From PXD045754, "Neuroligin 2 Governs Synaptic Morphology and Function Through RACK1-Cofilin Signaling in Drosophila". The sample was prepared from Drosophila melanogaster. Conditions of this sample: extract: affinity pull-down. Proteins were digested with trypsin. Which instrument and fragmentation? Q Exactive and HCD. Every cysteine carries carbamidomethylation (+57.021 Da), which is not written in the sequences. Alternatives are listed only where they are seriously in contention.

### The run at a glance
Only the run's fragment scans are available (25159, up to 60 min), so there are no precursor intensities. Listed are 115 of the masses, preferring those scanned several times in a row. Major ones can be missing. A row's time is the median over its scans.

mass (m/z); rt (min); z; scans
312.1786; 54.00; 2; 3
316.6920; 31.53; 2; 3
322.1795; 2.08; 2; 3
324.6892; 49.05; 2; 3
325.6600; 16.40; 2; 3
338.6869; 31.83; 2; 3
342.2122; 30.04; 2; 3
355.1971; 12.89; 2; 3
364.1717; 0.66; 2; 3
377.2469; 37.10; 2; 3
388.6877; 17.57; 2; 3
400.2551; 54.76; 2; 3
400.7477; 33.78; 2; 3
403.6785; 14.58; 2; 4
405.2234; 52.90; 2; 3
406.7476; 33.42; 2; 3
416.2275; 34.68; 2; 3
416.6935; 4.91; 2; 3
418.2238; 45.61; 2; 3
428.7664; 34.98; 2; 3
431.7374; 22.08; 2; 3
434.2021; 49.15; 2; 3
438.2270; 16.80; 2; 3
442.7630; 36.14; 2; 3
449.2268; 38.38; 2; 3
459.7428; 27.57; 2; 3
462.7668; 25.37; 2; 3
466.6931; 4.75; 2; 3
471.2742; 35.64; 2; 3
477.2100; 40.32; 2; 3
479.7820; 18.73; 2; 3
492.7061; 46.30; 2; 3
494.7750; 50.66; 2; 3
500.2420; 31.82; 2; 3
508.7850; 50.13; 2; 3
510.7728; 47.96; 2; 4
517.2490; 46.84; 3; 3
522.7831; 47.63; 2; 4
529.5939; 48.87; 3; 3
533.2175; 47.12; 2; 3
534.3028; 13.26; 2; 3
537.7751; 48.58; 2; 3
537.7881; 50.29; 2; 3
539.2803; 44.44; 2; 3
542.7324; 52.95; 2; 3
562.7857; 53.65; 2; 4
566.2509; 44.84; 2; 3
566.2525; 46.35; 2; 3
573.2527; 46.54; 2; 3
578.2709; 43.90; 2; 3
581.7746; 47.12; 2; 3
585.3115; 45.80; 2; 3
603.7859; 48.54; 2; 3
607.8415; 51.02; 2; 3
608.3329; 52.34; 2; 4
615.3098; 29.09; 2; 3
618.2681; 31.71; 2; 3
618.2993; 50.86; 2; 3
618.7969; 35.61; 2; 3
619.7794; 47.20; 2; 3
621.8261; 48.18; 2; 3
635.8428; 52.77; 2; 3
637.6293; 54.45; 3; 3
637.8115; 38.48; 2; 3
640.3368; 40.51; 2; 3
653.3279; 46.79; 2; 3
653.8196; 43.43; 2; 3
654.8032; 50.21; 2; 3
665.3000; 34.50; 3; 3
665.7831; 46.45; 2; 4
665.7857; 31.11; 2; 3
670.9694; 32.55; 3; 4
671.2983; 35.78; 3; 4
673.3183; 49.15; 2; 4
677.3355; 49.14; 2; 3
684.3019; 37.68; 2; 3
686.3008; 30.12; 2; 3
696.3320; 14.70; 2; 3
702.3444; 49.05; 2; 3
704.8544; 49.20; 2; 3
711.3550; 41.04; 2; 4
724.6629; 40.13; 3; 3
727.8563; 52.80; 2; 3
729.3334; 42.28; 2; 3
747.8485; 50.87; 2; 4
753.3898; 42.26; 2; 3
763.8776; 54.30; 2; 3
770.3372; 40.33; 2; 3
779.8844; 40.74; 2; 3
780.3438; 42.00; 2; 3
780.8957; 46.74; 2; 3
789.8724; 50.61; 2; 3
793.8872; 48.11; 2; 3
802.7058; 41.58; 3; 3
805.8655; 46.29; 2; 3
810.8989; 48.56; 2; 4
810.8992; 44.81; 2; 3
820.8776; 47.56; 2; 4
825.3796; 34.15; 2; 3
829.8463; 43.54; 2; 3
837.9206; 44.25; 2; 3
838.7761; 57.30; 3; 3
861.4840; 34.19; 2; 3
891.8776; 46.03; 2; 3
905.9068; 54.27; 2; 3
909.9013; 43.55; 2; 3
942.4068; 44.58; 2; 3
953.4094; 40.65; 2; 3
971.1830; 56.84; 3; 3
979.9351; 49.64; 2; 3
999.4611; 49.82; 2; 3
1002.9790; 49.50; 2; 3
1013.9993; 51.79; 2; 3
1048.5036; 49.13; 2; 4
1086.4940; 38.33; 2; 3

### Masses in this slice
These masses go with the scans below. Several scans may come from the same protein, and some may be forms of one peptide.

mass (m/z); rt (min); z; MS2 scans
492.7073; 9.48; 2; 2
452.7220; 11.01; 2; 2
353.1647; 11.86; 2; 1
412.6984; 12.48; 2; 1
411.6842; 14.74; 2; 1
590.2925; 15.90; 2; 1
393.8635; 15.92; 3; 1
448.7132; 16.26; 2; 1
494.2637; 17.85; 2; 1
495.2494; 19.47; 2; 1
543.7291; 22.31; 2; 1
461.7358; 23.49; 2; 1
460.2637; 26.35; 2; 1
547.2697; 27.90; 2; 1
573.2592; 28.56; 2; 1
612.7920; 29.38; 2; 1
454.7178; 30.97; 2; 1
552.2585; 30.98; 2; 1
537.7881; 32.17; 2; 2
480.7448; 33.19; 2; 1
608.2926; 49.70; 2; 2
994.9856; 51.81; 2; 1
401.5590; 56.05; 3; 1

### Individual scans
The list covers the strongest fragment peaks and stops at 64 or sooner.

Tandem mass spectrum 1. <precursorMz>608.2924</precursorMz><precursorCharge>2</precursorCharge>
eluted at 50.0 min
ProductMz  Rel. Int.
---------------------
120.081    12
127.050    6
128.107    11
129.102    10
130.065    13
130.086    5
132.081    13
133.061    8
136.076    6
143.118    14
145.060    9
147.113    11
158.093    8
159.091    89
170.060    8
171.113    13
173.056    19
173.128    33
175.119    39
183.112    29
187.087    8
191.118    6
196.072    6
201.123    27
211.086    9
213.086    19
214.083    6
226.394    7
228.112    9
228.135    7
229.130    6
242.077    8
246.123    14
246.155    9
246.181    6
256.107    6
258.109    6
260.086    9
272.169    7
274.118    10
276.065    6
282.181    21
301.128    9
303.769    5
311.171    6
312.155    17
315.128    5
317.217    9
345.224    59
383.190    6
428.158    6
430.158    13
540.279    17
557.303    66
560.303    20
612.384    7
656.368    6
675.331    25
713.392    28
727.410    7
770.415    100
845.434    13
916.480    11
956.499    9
First choice: DCNVDVQLPR (90%)
Annotated peaks:
| m/z | ion |
|---|---|
| 158.09 | y1-NH3 |
| 175.12 | y1 |
| 272.17 | y2 |
| 276.07 | b2 |
| 612.38 | y5 |
| 727.41 | y6 |

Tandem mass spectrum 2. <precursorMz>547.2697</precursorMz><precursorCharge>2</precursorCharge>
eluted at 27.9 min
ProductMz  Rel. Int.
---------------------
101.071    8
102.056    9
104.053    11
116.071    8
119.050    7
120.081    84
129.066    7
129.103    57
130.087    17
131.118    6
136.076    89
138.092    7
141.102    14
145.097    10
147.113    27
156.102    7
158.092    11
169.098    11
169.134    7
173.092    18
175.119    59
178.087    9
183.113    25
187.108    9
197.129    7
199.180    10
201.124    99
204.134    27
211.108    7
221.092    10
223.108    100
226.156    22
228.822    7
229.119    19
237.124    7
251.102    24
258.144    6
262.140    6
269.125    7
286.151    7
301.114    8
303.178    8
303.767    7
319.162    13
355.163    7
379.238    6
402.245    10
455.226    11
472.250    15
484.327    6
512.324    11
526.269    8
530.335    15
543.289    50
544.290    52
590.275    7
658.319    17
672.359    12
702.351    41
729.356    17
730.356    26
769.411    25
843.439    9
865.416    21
First choice: DLYGNEVQR (98%)
Annotated peaks:
| m/z | ion |
|---|---|
| 101.07 | immonium Q |
| 102.06 | immonium E |
| 136.08 | immonium Y |
| 158.09 | y1-NH3 |
| 175.12 | y1 |
| 201.12 | a2 |
| 211.11 | b2-H2O |
| 229.12 | b2 |
| 286.15 | y2-NH3 |
| 301.11 | internal-GNE |
| 303.18 | y2 |
| 402.25 | y3 |
| 702.35 | y6 |
| 865.42 | y7 |

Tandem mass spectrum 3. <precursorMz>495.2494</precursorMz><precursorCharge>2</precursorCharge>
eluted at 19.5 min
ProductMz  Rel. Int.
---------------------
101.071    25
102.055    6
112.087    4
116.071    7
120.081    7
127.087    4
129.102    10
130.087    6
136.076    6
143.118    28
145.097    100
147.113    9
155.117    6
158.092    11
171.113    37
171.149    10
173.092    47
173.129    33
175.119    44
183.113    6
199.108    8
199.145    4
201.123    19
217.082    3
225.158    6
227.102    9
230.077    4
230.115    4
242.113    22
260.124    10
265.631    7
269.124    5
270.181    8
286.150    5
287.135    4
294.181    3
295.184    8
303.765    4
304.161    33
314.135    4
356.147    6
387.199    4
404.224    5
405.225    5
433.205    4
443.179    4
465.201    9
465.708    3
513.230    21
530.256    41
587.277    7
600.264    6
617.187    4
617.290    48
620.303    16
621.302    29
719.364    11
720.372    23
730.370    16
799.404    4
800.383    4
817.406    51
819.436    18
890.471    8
First choice: TASLSPEER (99%)
Annotated peaks:
| m/z | ion |
|---|---|
| 102.06 | immonium E |
| 112.09 | immonium R-NH3 |
| 145.10 | a2 |
| 158.09 | y1-NH3 |
| 173.09 | b2 |
| 173.13 | internal-SL-CO |
| 175.12 | y1 |
| 183.11 | internal-SL-H2O |
| 199.11 | internal-PE-CO |
| 201.12 | internal-SL |
| 227.10 | internal-PE |
| 242.11 | b3-H2O |
| 260.12 | b3 |
| 265.63 | y4^2 |
| 286.15 | y2-H2O |
| 287.14 | y2-NH3 |
| 304.16 | y2 |
| 314.14 | internal-SPE |
| 356.15 | internal-PEE |
| 433.21 | y3 |
| 443.18 | internal-SPEE |
| 513.23 | y4-NH3 |
| 530.26 | y4 |
| 600.26 | y5-NH3 |
| 617.29 | y5 |
| 730.37 | y6 |
| 799.40 | y7-H2O |
| 800.38 | y7-NH3 |
| 817.41 | y7 |
Looks chimeric with: VAVVSETQR, charge 2, m/z 494.77; its peaks: b2 171.11, b3 270.18, y3 404.22, y5 620.30, y6 719.36

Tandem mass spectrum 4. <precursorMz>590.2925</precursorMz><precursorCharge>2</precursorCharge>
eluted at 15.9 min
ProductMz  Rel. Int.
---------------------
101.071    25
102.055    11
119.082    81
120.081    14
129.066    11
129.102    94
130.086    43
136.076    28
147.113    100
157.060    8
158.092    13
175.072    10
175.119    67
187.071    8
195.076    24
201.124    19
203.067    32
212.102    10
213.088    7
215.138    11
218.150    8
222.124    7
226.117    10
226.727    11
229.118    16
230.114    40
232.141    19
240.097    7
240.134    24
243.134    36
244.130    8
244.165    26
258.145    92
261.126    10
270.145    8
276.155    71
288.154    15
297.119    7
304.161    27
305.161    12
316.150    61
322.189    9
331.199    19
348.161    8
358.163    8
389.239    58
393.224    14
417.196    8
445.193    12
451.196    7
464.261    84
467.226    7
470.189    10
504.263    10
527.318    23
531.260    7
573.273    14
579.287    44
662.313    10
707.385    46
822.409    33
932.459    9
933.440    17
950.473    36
First choice: TQQDKDAAFR (99%)
Annotated peaks:
| m/z | ion |
|---|---|
| 101.07 | immonium Q |
| 120.08 | immonium F |
| 158.09 | y1-NH3 |
| 175.12 | y1 |
| 212.10 | b2-H2O |
| 213.09 | b2-NH3 |
| 230.11 | b2 |
| 305.16 | y2-NH3 |
| 322.19 | y2 |
| 393.22 | y3 |
| 464.26 | y4 |
| 467.23 | y8-NH3^2 |
| 531.26 | y9-NH3^2 |
| 579.29 | y5 |
| 707.39 | y6 |
| 822.41 | y7 |
| 932.46 | y8-H2O |
| 933.44 | y8-NH3 |
| 950.47 | y8 |

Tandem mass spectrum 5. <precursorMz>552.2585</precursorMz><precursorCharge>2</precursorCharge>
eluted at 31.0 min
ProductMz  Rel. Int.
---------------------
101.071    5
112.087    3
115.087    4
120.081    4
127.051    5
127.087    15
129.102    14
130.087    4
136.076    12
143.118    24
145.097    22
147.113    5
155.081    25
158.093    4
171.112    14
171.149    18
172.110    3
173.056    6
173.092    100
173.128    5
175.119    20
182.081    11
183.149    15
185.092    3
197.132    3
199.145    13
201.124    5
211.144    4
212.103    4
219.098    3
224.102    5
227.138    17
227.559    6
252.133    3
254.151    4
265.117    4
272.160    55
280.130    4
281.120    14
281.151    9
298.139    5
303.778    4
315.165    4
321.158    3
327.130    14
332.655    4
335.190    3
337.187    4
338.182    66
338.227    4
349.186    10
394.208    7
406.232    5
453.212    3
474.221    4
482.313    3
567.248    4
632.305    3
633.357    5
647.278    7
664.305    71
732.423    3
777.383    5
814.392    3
First choice: GDGPLPNDYR (99%)
Annotated peaks:
| m/z | ion |
|---|---|
| 112.09 | immonium R-NH3 |
| 136.08 | immonium Y |
| 158.09 | y1-NH3 |
| 173.06 | b2 |
| 175.12 | y1 |
| 321.16 | y2-NH3 |
| 327.13 | b4 |
| 332.66 | y5^2 |
| 338.18 | y2 |
| 453.21 | y3 |
| 567.25 | y4 |
| 647.28 | y5-NH3 |
| 664.31 | y5 |
| 777.38 | y6 |

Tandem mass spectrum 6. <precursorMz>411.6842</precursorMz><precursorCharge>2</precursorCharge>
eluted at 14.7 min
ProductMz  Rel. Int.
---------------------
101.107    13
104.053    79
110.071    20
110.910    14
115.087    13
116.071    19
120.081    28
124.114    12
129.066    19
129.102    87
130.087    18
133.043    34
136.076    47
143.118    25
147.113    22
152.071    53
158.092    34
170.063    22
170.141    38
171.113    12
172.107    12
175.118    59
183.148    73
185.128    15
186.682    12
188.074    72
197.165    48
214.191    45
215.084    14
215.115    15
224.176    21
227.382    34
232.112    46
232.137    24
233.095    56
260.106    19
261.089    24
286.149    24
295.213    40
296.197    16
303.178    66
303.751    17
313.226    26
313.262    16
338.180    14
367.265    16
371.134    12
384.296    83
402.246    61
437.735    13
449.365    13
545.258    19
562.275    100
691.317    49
First choice: MECVAGR (99%)
Annotated peaks:
| m/z | ion |
|---|---|
| 104.05 | immonium M |
| 133.04 | immonium C(cam) |
| 158.09 | y1-NH3 |
| 175.12 | y1 |
| 215.12 | y2-NH3 |
| 232.14 | y2 |
| 233.10 | a2 |
| 261.09 | b2 |
| 286.15 | y3-NH3 |
| 303.18 | y3 |
| 402.25 | y4 |
| 562.28 | y5 |
| 691.32 | y6 |

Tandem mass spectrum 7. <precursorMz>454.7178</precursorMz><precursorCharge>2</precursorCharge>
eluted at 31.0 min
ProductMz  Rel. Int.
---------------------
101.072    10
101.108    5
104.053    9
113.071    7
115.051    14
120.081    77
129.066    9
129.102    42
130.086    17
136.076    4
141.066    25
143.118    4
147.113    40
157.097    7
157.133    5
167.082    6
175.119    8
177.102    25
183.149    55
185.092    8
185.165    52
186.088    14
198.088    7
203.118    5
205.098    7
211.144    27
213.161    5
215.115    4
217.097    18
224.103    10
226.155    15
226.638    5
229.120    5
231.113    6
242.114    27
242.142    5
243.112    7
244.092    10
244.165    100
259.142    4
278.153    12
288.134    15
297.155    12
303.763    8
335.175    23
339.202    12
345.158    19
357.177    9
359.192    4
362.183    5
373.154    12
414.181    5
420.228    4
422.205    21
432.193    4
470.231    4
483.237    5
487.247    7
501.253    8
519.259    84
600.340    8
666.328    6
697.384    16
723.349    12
First choice: GGAGFPSGMK (99%)
Annotated peaks:
| m/z | ion |
|---|---|
| 101.11 | immonium K |
| 104.05 | immonium M |
| 115.05 | b2 |
| 120.08 | immonium F |
| 129.10 | y1-H2O |
| 130.09 | y1-NH3 |
| 147.11 | y1 |
| 186.09 | b3 |
| 215.12 | a4 |
| 224.10 | internal-PSG-H2O |
| 242.11 | internal-PSG |
| 243.11 | b4 |
| 278.15 | y2 |
| 335.18 | y3 |
| 362.18 | y7^2 |
| 373.15 | internal-PSGM |
| 422.21 | y4 |
| 501.25 | y5-H2O |
| 519.26 | y5 |
| 666.33 | y6 |
| 723.35 | y7 |

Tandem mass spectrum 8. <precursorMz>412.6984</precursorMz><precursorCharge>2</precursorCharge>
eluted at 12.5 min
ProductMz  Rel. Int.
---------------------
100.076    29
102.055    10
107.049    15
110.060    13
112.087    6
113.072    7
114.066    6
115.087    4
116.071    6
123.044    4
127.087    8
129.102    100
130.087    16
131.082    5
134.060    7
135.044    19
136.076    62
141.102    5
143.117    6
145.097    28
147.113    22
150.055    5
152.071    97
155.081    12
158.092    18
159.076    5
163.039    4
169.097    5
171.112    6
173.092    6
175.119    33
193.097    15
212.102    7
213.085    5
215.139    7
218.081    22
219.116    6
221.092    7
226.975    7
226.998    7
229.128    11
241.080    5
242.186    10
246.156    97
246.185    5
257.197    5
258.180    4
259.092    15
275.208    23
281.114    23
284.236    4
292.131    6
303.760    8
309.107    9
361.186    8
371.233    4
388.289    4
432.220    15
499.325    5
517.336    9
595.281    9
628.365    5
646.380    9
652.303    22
First choice: ATGYADAR (99%)
Annotated peaks:
| m/z | ion |
|---|---|
| 112.09 | immonium R-NH3 |
| 136.08 | immonium Y |
| 145.10 | a2 |
| 155.08 | b2-H2O |
| 158.09 | y1-NH3 |
| 173.09 | b2 |
| 175.12 | y1 |
| 212.10 | b3-H2O |
| 229.13 | y2-NH3 |
| 246.16 | y2 |
| 292.13 | internal-GYA |
| 361.19 | y3 |
| 432.22 | y4 |
| 595.28 | y5 |
| 652.30 | y6 |

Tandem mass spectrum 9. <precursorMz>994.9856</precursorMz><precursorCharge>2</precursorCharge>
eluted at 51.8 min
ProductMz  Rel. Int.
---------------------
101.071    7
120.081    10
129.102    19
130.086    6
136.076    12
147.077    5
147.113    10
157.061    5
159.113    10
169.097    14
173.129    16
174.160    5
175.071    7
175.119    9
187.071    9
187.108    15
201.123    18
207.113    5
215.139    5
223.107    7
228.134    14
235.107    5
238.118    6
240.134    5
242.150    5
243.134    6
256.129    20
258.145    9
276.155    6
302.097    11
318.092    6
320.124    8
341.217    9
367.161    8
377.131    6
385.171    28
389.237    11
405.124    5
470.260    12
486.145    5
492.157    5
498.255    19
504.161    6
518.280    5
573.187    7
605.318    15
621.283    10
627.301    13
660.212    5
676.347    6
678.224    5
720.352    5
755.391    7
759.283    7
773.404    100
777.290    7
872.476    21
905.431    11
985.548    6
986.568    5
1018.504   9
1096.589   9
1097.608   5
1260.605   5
First choice: VSSSDDGEVQIVPASELEK (99%)
Annotated peaks:
| m/z | ion |
|---|---|
| 101.07 | immonium Q |
| 129.10 | y1-H2O |
| 130.09 | y1-NH3 |
| 147.08 | internal-SS-CO |
| 147.11 | y1 |
| 157.06 | internal-SS-H2O |
| 159.11 | a2 |
| 169.10 | b2-H2O |
| 175.07 | internal-SS |
| 187.07 | internal-GE |
| 187.11 | b2 |
| 215.14 | internal-EL-CO |
| 228.13 | internal-VQ |
| 242.15 | internal-QI |
| 243.13 | internal-EL |
| 256.13 | b3-H2O |
| 258.15 | y2-H2O |
| 276.16 | y2 |
| 302.10 | internal-DGE |
| 318.09 | internal-SDD |
| 341.22 | internal-VQI |
| 377.13 | internal-SSSD |
| 385.17 | internal-PASE |
| 389.24 | y3 |
| 405.12 | internal-SSDD |
| 470.26 | internal-EVQI |
| 498.26 | internal-PASEL |
| 518.28 | y4 |
| 605.32 | y5 |
| 627.30 | internal-PASELE |
| 676.35 | y6 |
| 755.39 | y7-H2O |
| 759.28 | b8-H2O |
| 773.40 | y7 |
| 777.29 | b8 |
| 872.48 | y8 |
| 985.55 | y9 |
| 1096.59 | y10-NH3 |

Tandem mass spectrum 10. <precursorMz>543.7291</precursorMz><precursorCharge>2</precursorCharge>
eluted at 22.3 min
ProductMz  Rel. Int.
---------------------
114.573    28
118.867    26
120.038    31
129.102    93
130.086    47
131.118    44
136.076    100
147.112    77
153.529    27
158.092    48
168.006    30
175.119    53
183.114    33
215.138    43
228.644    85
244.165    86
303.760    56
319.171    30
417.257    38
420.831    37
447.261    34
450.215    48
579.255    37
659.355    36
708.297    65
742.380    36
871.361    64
First choice: NTYEEMSGR (99%)
Annotated peaks:
| m/z | ion |
|---|---|
| 136.08 | immonium Y |
| 158.09 | y1-NH3 |
| 175.12 | y1 |
| 319.17 | y3 |
| 450.22 | y4 |
| 579.26 | y5 |
| 708.30 | y6 |
| 871.36 | y7 |

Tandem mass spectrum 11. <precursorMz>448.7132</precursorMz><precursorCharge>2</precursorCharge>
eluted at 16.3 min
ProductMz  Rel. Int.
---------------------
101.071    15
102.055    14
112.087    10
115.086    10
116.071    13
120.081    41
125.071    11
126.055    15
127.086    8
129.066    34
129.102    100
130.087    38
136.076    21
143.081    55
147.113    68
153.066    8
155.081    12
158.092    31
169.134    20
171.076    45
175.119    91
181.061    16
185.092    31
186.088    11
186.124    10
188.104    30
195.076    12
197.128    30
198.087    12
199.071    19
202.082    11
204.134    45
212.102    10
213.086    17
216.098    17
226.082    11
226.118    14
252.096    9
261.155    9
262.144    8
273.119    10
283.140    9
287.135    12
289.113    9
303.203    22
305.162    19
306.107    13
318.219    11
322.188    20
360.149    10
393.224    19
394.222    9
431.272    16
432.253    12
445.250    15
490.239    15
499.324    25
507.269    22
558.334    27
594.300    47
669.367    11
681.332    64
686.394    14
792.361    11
First choice: NTSSNAFR (99%)
Annotated peaks:
| m/z | ion |
|---|---|
| 112.09 | immonium R-NH3 |
| 120.08 | immonium F |
| 158.09 | y1-NH3 |
| 175.12 | y1 |
| 188.10 | a2 |
| 198.09 | b2-H2O |
| 199.07 | b2-NH3 |
| 216.10 | b2 |
| 273.12 | internal-SNA |
| 289.11 | internal-SSN |
| 305.16 | y2-NH3 |
| 322.19 | y2 |
| 360.15 | internal-SSNA |
| 393.22 | y3 |
| 490.24 | y4-NH3 |
| 507.27 | y4 |
| 594.30 | y5 |
| 681.33 | y6 |

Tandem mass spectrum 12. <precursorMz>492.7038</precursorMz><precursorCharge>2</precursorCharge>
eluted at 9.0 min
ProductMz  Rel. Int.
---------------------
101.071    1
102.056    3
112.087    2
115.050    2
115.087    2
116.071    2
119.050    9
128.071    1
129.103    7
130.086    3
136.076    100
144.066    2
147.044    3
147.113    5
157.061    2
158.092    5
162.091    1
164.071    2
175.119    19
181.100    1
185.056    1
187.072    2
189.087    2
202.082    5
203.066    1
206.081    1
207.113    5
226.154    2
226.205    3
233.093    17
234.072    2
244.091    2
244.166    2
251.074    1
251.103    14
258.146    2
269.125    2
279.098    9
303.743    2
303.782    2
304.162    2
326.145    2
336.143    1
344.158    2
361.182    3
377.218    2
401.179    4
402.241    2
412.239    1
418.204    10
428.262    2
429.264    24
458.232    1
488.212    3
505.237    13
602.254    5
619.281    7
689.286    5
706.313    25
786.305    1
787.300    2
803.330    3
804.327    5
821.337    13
First choice: YDSNSGGER (99%)
Annotated peaks:
| m/z | ion |
|---|---|
| 102.06 | immonium E |
| 112.09 | immonium R-NH3 |
| 115.05 | internal-GG |
| 136.08 | immonium Y |
| 158.09 | y1-NH3 |
| 175.12 | y1 |
| 185.06 | internal-DS-H2O |
| 187.07 | internal-GE |
| 202.08 | internal-SN |
| 203.07 | internal-DS |
| 244.09 | internal-GGE |
| 251.10 | a2 |
| 279.10 | b2 |
| 304.16 | y2 |
| 344.16 | y3-NH3 |
| 361.18 | y3 |
| 401.18 | y4-NH3 |
| 418.20 | y4 |
| 488.21 | y5-NH3 |
| 505.24 | y5 |
| 602.25 | y6-NH3 |
| 619.28 | y6 |
| 689.29 | y7-NH3 |
| 706.31 | y7 |
| 803.33 | y8-H2O |
| 821.34 | y8 |

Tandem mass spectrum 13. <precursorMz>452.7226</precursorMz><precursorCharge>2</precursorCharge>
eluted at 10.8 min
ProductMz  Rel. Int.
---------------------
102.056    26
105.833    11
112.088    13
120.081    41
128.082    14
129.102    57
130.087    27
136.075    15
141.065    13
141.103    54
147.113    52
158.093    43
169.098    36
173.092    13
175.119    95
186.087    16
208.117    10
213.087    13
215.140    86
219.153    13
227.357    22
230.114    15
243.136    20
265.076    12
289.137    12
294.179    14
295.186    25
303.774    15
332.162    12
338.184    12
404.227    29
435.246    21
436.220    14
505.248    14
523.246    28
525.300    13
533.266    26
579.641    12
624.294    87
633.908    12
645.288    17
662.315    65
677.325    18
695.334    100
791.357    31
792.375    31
First choice: LEEETQR (95%)
Annotated peaks:
| m/z | ion |
|---|---|
| 102.06 | immonium E |
| 112.09 | immonium R-NH3 |
| 158.09 | y1-NH3 |
| 175.12 | y1 |
| 215.14 | a2 |
| 243.14 | b2 |
| 404.23 | y3 |
| 533.27 | y4 |
| 645.29 | y5-NH3 |
| 662.32 | y5 |
| 791.36 | y6 |
Looks chimeric with: IPATSSSSR, charge 2, m/z 453.24; its peaks: y4 436.22, y5 523.25, y6 624.29, y7 695.33

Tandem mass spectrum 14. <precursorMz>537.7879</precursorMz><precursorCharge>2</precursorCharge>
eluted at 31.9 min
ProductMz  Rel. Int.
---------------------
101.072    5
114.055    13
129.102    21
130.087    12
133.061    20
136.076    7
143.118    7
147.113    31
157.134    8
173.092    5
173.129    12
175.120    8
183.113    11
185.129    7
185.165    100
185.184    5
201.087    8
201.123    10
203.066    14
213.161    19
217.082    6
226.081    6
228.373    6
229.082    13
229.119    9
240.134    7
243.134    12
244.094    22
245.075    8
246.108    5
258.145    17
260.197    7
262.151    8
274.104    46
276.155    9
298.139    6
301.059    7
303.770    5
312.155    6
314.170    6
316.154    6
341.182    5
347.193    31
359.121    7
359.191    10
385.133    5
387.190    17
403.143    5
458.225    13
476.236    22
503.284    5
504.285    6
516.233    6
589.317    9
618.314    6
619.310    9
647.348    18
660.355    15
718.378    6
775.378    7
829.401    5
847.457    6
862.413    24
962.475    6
First choice: VLSDAIEAEK (99%)
Annotated peaks:
| m/z | ion |
|---|---|
| 129.10 | y1-H2O |
| 130.09 | y1-NH3 |
| 147.11 | y1 |
| 185.17 | a2 |
| 213.16 | b2 |
| 258.15 | y2-H2O |
| 274.10 | internal-SDA |
| 276.16 | y2 |
| 314.17 | internal-AIE |
| 347.19 | y3 |
| 387.19 | internal-LSDA |
| 458.23 | y4-H2O |
| 476.24 | y4 |
| 589.32 | y5 |
| 660.36 | y6 |
| 775.38 | y7 |
| 862.41 | y8 |

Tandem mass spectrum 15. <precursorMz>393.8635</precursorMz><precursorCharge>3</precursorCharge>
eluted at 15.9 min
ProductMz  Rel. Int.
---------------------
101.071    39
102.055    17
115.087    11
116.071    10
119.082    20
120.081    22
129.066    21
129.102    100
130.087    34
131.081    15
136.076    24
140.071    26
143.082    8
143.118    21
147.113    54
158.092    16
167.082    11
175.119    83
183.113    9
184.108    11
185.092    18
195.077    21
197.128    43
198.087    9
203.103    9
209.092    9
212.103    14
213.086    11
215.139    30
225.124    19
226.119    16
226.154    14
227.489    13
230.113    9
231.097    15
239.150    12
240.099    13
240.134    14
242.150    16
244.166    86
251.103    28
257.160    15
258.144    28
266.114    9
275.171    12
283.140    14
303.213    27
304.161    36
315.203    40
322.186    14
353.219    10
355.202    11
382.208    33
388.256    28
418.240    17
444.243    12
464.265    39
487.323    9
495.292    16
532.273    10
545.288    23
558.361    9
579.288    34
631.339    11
Same neutral mass as scan 4, in a different charge state and at about the same time. Recurring here: that scan's b2, y1, y2, y4 and y5.
First choice: TQQDKDAAFR (99%)
Annotated peaks:
| m/z | ion |
|---|---|
| 101.07 | immonium Q |
| 120.08 | immonium F |
| 158.09 | y1-NH3 |
| 175.12 | y1 |
| 212.10 | b2-H2O |
| 213.09 | b2-NH3 |
| 230.11 | b2 |
| 322.19 | y2 |
| 464.27 | y4 |
| 579.29 | y5 |

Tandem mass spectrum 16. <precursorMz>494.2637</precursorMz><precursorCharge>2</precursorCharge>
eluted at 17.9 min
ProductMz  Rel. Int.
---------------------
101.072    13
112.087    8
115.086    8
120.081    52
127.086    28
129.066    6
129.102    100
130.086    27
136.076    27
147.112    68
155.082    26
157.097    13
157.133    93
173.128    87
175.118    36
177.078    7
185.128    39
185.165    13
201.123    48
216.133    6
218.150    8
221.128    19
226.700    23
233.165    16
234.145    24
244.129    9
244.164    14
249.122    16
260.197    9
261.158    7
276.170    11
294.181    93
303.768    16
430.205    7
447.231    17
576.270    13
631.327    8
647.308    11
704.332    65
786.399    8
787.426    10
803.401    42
First choice: AIVGAENSAR (99%)
Annotated peaks:
| m/z | ion |
|---|---|
| 112.09 | immonium R-NH3 |
| 157.13 | a2 |
| 175.12 | y1 |
| 185.13 | b2 |
| 430.21 | y4-NH3 |
| 447.23 | y4 |
| 576.27 | y5 |
| 647.31 | y6 |
| 704.33 | y7 |
| 803.40 | y8 |

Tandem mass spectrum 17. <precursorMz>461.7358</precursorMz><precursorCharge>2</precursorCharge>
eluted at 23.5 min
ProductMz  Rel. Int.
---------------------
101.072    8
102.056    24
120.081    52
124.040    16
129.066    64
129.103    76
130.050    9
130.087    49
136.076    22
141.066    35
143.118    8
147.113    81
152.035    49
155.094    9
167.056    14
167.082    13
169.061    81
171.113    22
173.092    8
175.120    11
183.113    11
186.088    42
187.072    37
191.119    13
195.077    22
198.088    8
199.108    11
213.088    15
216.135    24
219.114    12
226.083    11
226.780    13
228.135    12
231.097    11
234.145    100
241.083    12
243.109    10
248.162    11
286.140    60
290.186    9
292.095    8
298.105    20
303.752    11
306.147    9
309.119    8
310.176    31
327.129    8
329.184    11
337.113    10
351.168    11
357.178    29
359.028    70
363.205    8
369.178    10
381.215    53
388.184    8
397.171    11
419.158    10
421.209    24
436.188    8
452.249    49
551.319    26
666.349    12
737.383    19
First choice: GQGEVAFSK (99%)
Annotated peaks:
| m/z | ion |
|---|---|
| 101.07 | immonium Q |
| 102.06 | immonium E |
| 120.08 | immonium F |
| 129.10 | y1-H2O |
| 130.09 | y1-NH3 |
| 147.11 | y1 |
| 169.06 | b2-NH3 |
| 186.09 | b2 |
| 216.14 | y2-H2O |
| 226.08 | b3-NH3 |
| 234.15 | y2 |
| 243.11 | b3 |
| 286.14 | internal-GEV |
| 306.15 | internal-AFS |
| 357.18 | internal-GEVA |
| 363.21 | y3-H2O |
| 381.22 | y3 |
| 452.25 | y4 |
| 551.32 | y5 |
| 737.38 | y7 |

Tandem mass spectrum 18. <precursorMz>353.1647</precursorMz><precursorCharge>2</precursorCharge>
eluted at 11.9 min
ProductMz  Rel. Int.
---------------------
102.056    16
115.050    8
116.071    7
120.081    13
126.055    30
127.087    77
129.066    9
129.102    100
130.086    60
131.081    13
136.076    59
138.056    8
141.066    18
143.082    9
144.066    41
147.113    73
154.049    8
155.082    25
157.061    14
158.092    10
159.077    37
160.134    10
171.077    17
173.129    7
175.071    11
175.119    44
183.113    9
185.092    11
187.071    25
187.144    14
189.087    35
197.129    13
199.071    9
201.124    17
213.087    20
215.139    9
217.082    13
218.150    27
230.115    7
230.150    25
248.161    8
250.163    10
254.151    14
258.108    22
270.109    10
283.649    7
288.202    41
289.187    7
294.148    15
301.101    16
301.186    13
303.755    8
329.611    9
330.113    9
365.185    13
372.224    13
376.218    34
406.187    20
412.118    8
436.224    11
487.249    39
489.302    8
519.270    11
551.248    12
First choice: GPDAAM[+15.9949]K (99%)
Annotated peaks:
| m/z | ion |
|---|---|
| 127.09 | a2 |
| 129.10 | y1-H2O |
| 130.09 | y1-NH3 |
| 147.11 | y1 |
| 155.08 | b2 |
| 230.15 | y2-CH4SO |
| 258.11 | internal-DAA |
| 270.11 | b3 |
| 294.15 | y2 |
| 301.19 | y3-CH4SO |
| 365.19 | y3 |
| 372.22 | y4-CH4SO |
| 436.22 | y4 |
| 487.25 | y5-CH4SO |
| 551.25 | y5 |

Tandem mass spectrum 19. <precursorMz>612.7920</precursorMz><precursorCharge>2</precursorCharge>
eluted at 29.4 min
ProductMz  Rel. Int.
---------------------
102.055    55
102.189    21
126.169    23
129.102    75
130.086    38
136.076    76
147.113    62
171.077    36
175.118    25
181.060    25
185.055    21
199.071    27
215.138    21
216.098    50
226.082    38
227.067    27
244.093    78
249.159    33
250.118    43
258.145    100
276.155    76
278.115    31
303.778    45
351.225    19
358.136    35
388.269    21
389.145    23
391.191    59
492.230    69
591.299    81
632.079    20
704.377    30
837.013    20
First choice: NENYIVTDEK (99%)
Annotated peaks:
| m/z | ion |
|---|---|
| 102.06 | immonium E |
| 129.10 | y1-H2O |
| 130.09 | y1-NH3 |
| 136.08 | immonium Y |
| 147.11 | y1 |
| 216.10 | a2 |
| 226.08 | b2-H2O |
| 227.07 | b2-NH3 |
| 244.09 | b2 |
| 250.12 | internal-NY-CO |
| 258.15 | y2-H2O |
| 276.16 | y2 |
| 278.12 | internal-NY |
| 358.14 | b3 |
| 492.23 | y4 |
| 591.30 | y5 |
| 704.38 | y6 |

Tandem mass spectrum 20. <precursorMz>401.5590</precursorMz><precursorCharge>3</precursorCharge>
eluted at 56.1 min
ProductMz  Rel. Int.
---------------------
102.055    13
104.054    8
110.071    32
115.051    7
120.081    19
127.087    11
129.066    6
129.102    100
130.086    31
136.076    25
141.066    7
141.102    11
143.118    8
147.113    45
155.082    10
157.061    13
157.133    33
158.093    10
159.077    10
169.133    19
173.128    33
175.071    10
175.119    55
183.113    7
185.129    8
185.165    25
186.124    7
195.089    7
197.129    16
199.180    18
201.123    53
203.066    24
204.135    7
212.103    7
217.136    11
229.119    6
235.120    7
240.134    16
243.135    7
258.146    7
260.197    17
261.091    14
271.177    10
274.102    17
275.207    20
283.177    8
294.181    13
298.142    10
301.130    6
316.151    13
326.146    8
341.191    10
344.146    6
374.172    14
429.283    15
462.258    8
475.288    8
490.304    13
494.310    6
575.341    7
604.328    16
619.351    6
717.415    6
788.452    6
Relative to scan 14, this peptide measures about 128.09 Da heavier. The peaks in common include scan 14's y1. Moved by the same mass: that scan's y3 to 475.29 (y4 here), y4 to 604.33 (y5 here), y5 to 717.42 (y6 here), y6 to 788.45 (y7 here).
First choice: VLSDAIEAEKK (99%)
Annotated peaks:
| m/z | ion |
|---|---|
| 102.06 | immonium E |
| 129.10 | y1-H2O |
| 130.09 | y1-NH3 |
| 147.11 | y1 |
| 185.17 | a2 |
| 275.21 | y2 |
| 475.29 | y4 |
| 604.33 | y5 |
| 717.42 | y6 |
| 788.45 | y7 |

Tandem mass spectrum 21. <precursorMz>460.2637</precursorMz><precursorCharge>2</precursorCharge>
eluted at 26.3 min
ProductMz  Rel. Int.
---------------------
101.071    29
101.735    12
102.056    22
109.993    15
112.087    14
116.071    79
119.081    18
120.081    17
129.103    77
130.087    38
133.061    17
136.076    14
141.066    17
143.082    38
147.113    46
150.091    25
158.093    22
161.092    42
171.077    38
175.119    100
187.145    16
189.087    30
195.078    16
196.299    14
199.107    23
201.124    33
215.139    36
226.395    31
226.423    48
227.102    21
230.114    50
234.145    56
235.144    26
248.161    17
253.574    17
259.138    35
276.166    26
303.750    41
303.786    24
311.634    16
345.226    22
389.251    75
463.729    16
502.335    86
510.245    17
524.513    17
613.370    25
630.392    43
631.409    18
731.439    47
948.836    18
First choice: STTQILTR (99%)
Annotated peaks:
| m/z | ion |
|---|---|
| 101.07 | immonium Q |
| 112.09 | immonium R-NH3 |
| 158.09 | y1-NH3 |
| 161.09 | a2 |
| 171.08 | b2-H2O |
| 175.12 | y1 |
| 189.09 | b2 |
| 259.14 | y2-NH3 |
| 276.17 | y2 |
| 389.25 | y3 |
| 502.34 | y4 |
| 613.37 | y5-NH3 |
| 630.39 | y5 |
| 731.44 | y6 |

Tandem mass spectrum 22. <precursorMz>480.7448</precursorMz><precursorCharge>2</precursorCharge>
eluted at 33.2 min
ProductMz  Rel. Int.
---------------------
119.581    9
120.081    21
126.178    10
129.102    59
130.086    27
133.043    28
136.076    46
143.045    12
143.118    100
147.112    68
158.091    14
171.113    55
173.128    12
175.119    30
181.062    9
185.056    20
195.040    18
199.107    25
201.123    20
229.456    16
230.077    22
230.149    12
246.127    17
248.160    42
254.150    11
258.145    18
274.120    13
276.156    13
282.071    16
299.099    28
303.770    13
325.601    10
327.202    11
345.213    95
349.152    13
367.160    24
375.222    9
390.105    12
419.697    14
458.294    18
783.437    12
First choice: DNCLIPTK (99%)
Annotated peaks:
| m/z | ion |
|---|---|
| 129.10 | y1-H2O |
| 130.09 | y1-NH3 |
| 133.04 | immonium C(cam) |
| 147.11 | y1 |
| 230.08 | b2 |
| 230.15 | y2-H2O |
| 248.16 | y2 |
| 327.20 | y3-H2O |
| 345.21 | y3 |
| 390.11 | b3 |
| 458.29 | y4 |

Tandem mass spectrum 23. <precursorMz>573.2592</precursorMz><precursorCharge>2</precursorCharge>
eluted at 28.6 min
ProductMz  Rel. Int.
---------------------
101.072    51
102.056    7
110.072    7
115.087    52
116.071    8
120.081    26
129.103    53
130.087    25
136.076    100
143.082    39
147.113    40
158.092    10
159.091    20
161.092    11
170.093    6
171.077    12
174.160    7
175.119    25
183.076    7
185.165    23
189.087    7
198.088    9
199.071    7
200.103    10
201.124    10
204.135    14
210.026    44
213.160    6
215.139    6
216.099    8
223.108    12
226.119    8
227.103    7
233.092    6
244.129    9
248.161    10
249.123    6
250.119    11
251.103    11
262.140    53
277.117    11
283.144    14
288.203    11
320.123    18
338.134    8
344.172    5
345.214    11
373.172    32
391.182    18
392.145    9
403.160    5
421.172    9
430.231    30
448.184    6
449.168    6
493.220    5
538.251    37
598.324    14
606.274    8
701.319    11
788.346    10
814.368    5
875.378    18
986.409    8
First choice: AAQSSYFEDK (99%)
Annotated peaks:
| m/z | ion |
|---|---|
| 101.07 | immonium Q |
| 102.06 | immonium E |
| 115.09 | a2 |
| 120.08 | immonium F |
| 129.10 | y1-H2O |
| 130.09 | y1-NH3 |
| 136.08 | immonium Y |
| 143.08 | b2 |
| 147.11 | y1 |
| 198.09 | internal-QS-H2O |
| 200.10 | internal-AQ |
| 216.10 | internal-QS |
| 223.11 | internal-SY-CO |
| 233.09 | internal-SY-H2O |
| 244.13 | y2-H2O |
| 249.12 | internal-FE-CO |
| 251.10 | internal-SY |
| 262.14 | y2 |
| 277.12 | internal-FE |
| 320.12 | internal-SSY-H2O |
| 338.13 | internal-SSY |
| 373.17 | y3-H2O |
| 391.18 | y3 |
| 392.15 | internal-FED |
| 493.22 | y8-H2O^2 |
| 538.25 | y4 |
| 701.32 | y5 |
| 788.35 | y6 |
| 875.38 | y7 |
| 986.41 | y8-NH3 |

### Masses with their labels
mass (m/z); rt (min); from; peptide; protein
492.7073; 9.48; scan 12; YDSNSGGER; Rpt2
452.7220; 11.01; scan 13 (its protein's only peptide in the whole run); LEEETQR; Cul1 (rests on one peptide)
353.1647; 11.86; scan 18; GPDAAM[+15.9949]K; Rpt2
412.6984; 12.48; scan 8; ATGYADAR; LP08340p (A9UNH0)
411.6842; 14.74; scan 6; MECVAGR; LP08340p (A9UNH0)
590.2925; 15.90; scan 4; TQQDKDAAFR; LP08340p (A9UNH0)
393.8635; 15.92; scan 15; TQQDKDAAFR; LP08340p (A9UNH0)
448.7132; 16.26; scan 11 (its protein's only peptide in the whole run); NTSSNAFR; Arpc5 (rests on one peptide)
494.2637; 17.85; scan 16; AIVGAENSAR; Alpha-mannosidase (Q29QV3)
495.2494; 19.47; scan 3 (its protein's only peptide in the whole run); TASLSPEER; Uch (rests on one peptide)
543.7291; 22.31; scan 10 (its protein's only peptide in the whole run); NTYEEMSGR; ClpP (rests on one peptide)
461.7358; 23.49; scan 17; GQGEVAFSK; LP08340p (A9UNH0)
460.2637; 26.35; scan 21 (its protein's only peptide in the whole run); STTQILTR; ApepP (rests on one peptide)
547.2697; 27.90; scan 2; DLYGNEVQR; Npl4
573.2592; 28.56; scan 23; AAQSSYFEDK; LD40450p (Q9VP51)
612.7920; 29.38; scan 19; NENYIVTDEK; Alpha-mannosidase (Q29QV3)
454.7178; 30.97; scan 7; GGAGFPSGMK; ND-51
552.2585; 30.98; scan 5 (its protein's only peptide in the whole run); GDGPLPNDYR; Sesn (rests on one peptide)
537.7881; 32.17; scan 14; VLSDAIEAEK; ATPsynB
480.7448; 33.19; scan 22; DNCLIPTK; Npl4
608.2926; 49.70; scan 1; DCNVDVQLPR; LP08340p (A9UNH0)
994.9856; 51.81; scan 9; VSSSDDGEVQIVPASELEK; LP08340p (A9UNH0)
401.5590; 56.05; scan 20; VLSDAIEAEKK; ATPsynB

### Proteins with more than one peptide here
- Scans 1, 4, 6, 8, 9, 15 and 17: 6 peptides of LP08340p (A9UNH0). These scans cover residues 61-67, 110-119, 244-252, 438-445, 508-526 and 547-556 of its 642 residues.
- Scans 2 and 22: 2 peptides of Nuclear protein localization protein 4 homolog (Npl4, Q9VBP9). These scans cover residues 431-438 and 464-472 of its 652 residues.
- Scans 12 and 18: 2 peptides of 26S proteasome regulatory subunit 4 (Rpt2, P48601). These scans cover residues 41-47 and 294-302 of its 439 residues.
- Scans 14 and 20: 2 peptides of ATP synthase subunit b, mitochondrial (ATPsynB, Q94516). These scans cover residues 135-145 of its 243 residues.
- Scans 16 and 19: 2 peptides of Alpha-mannosidase (Q29QV3). These scans cover residues 419-428 and 485-494 of its 968 residues.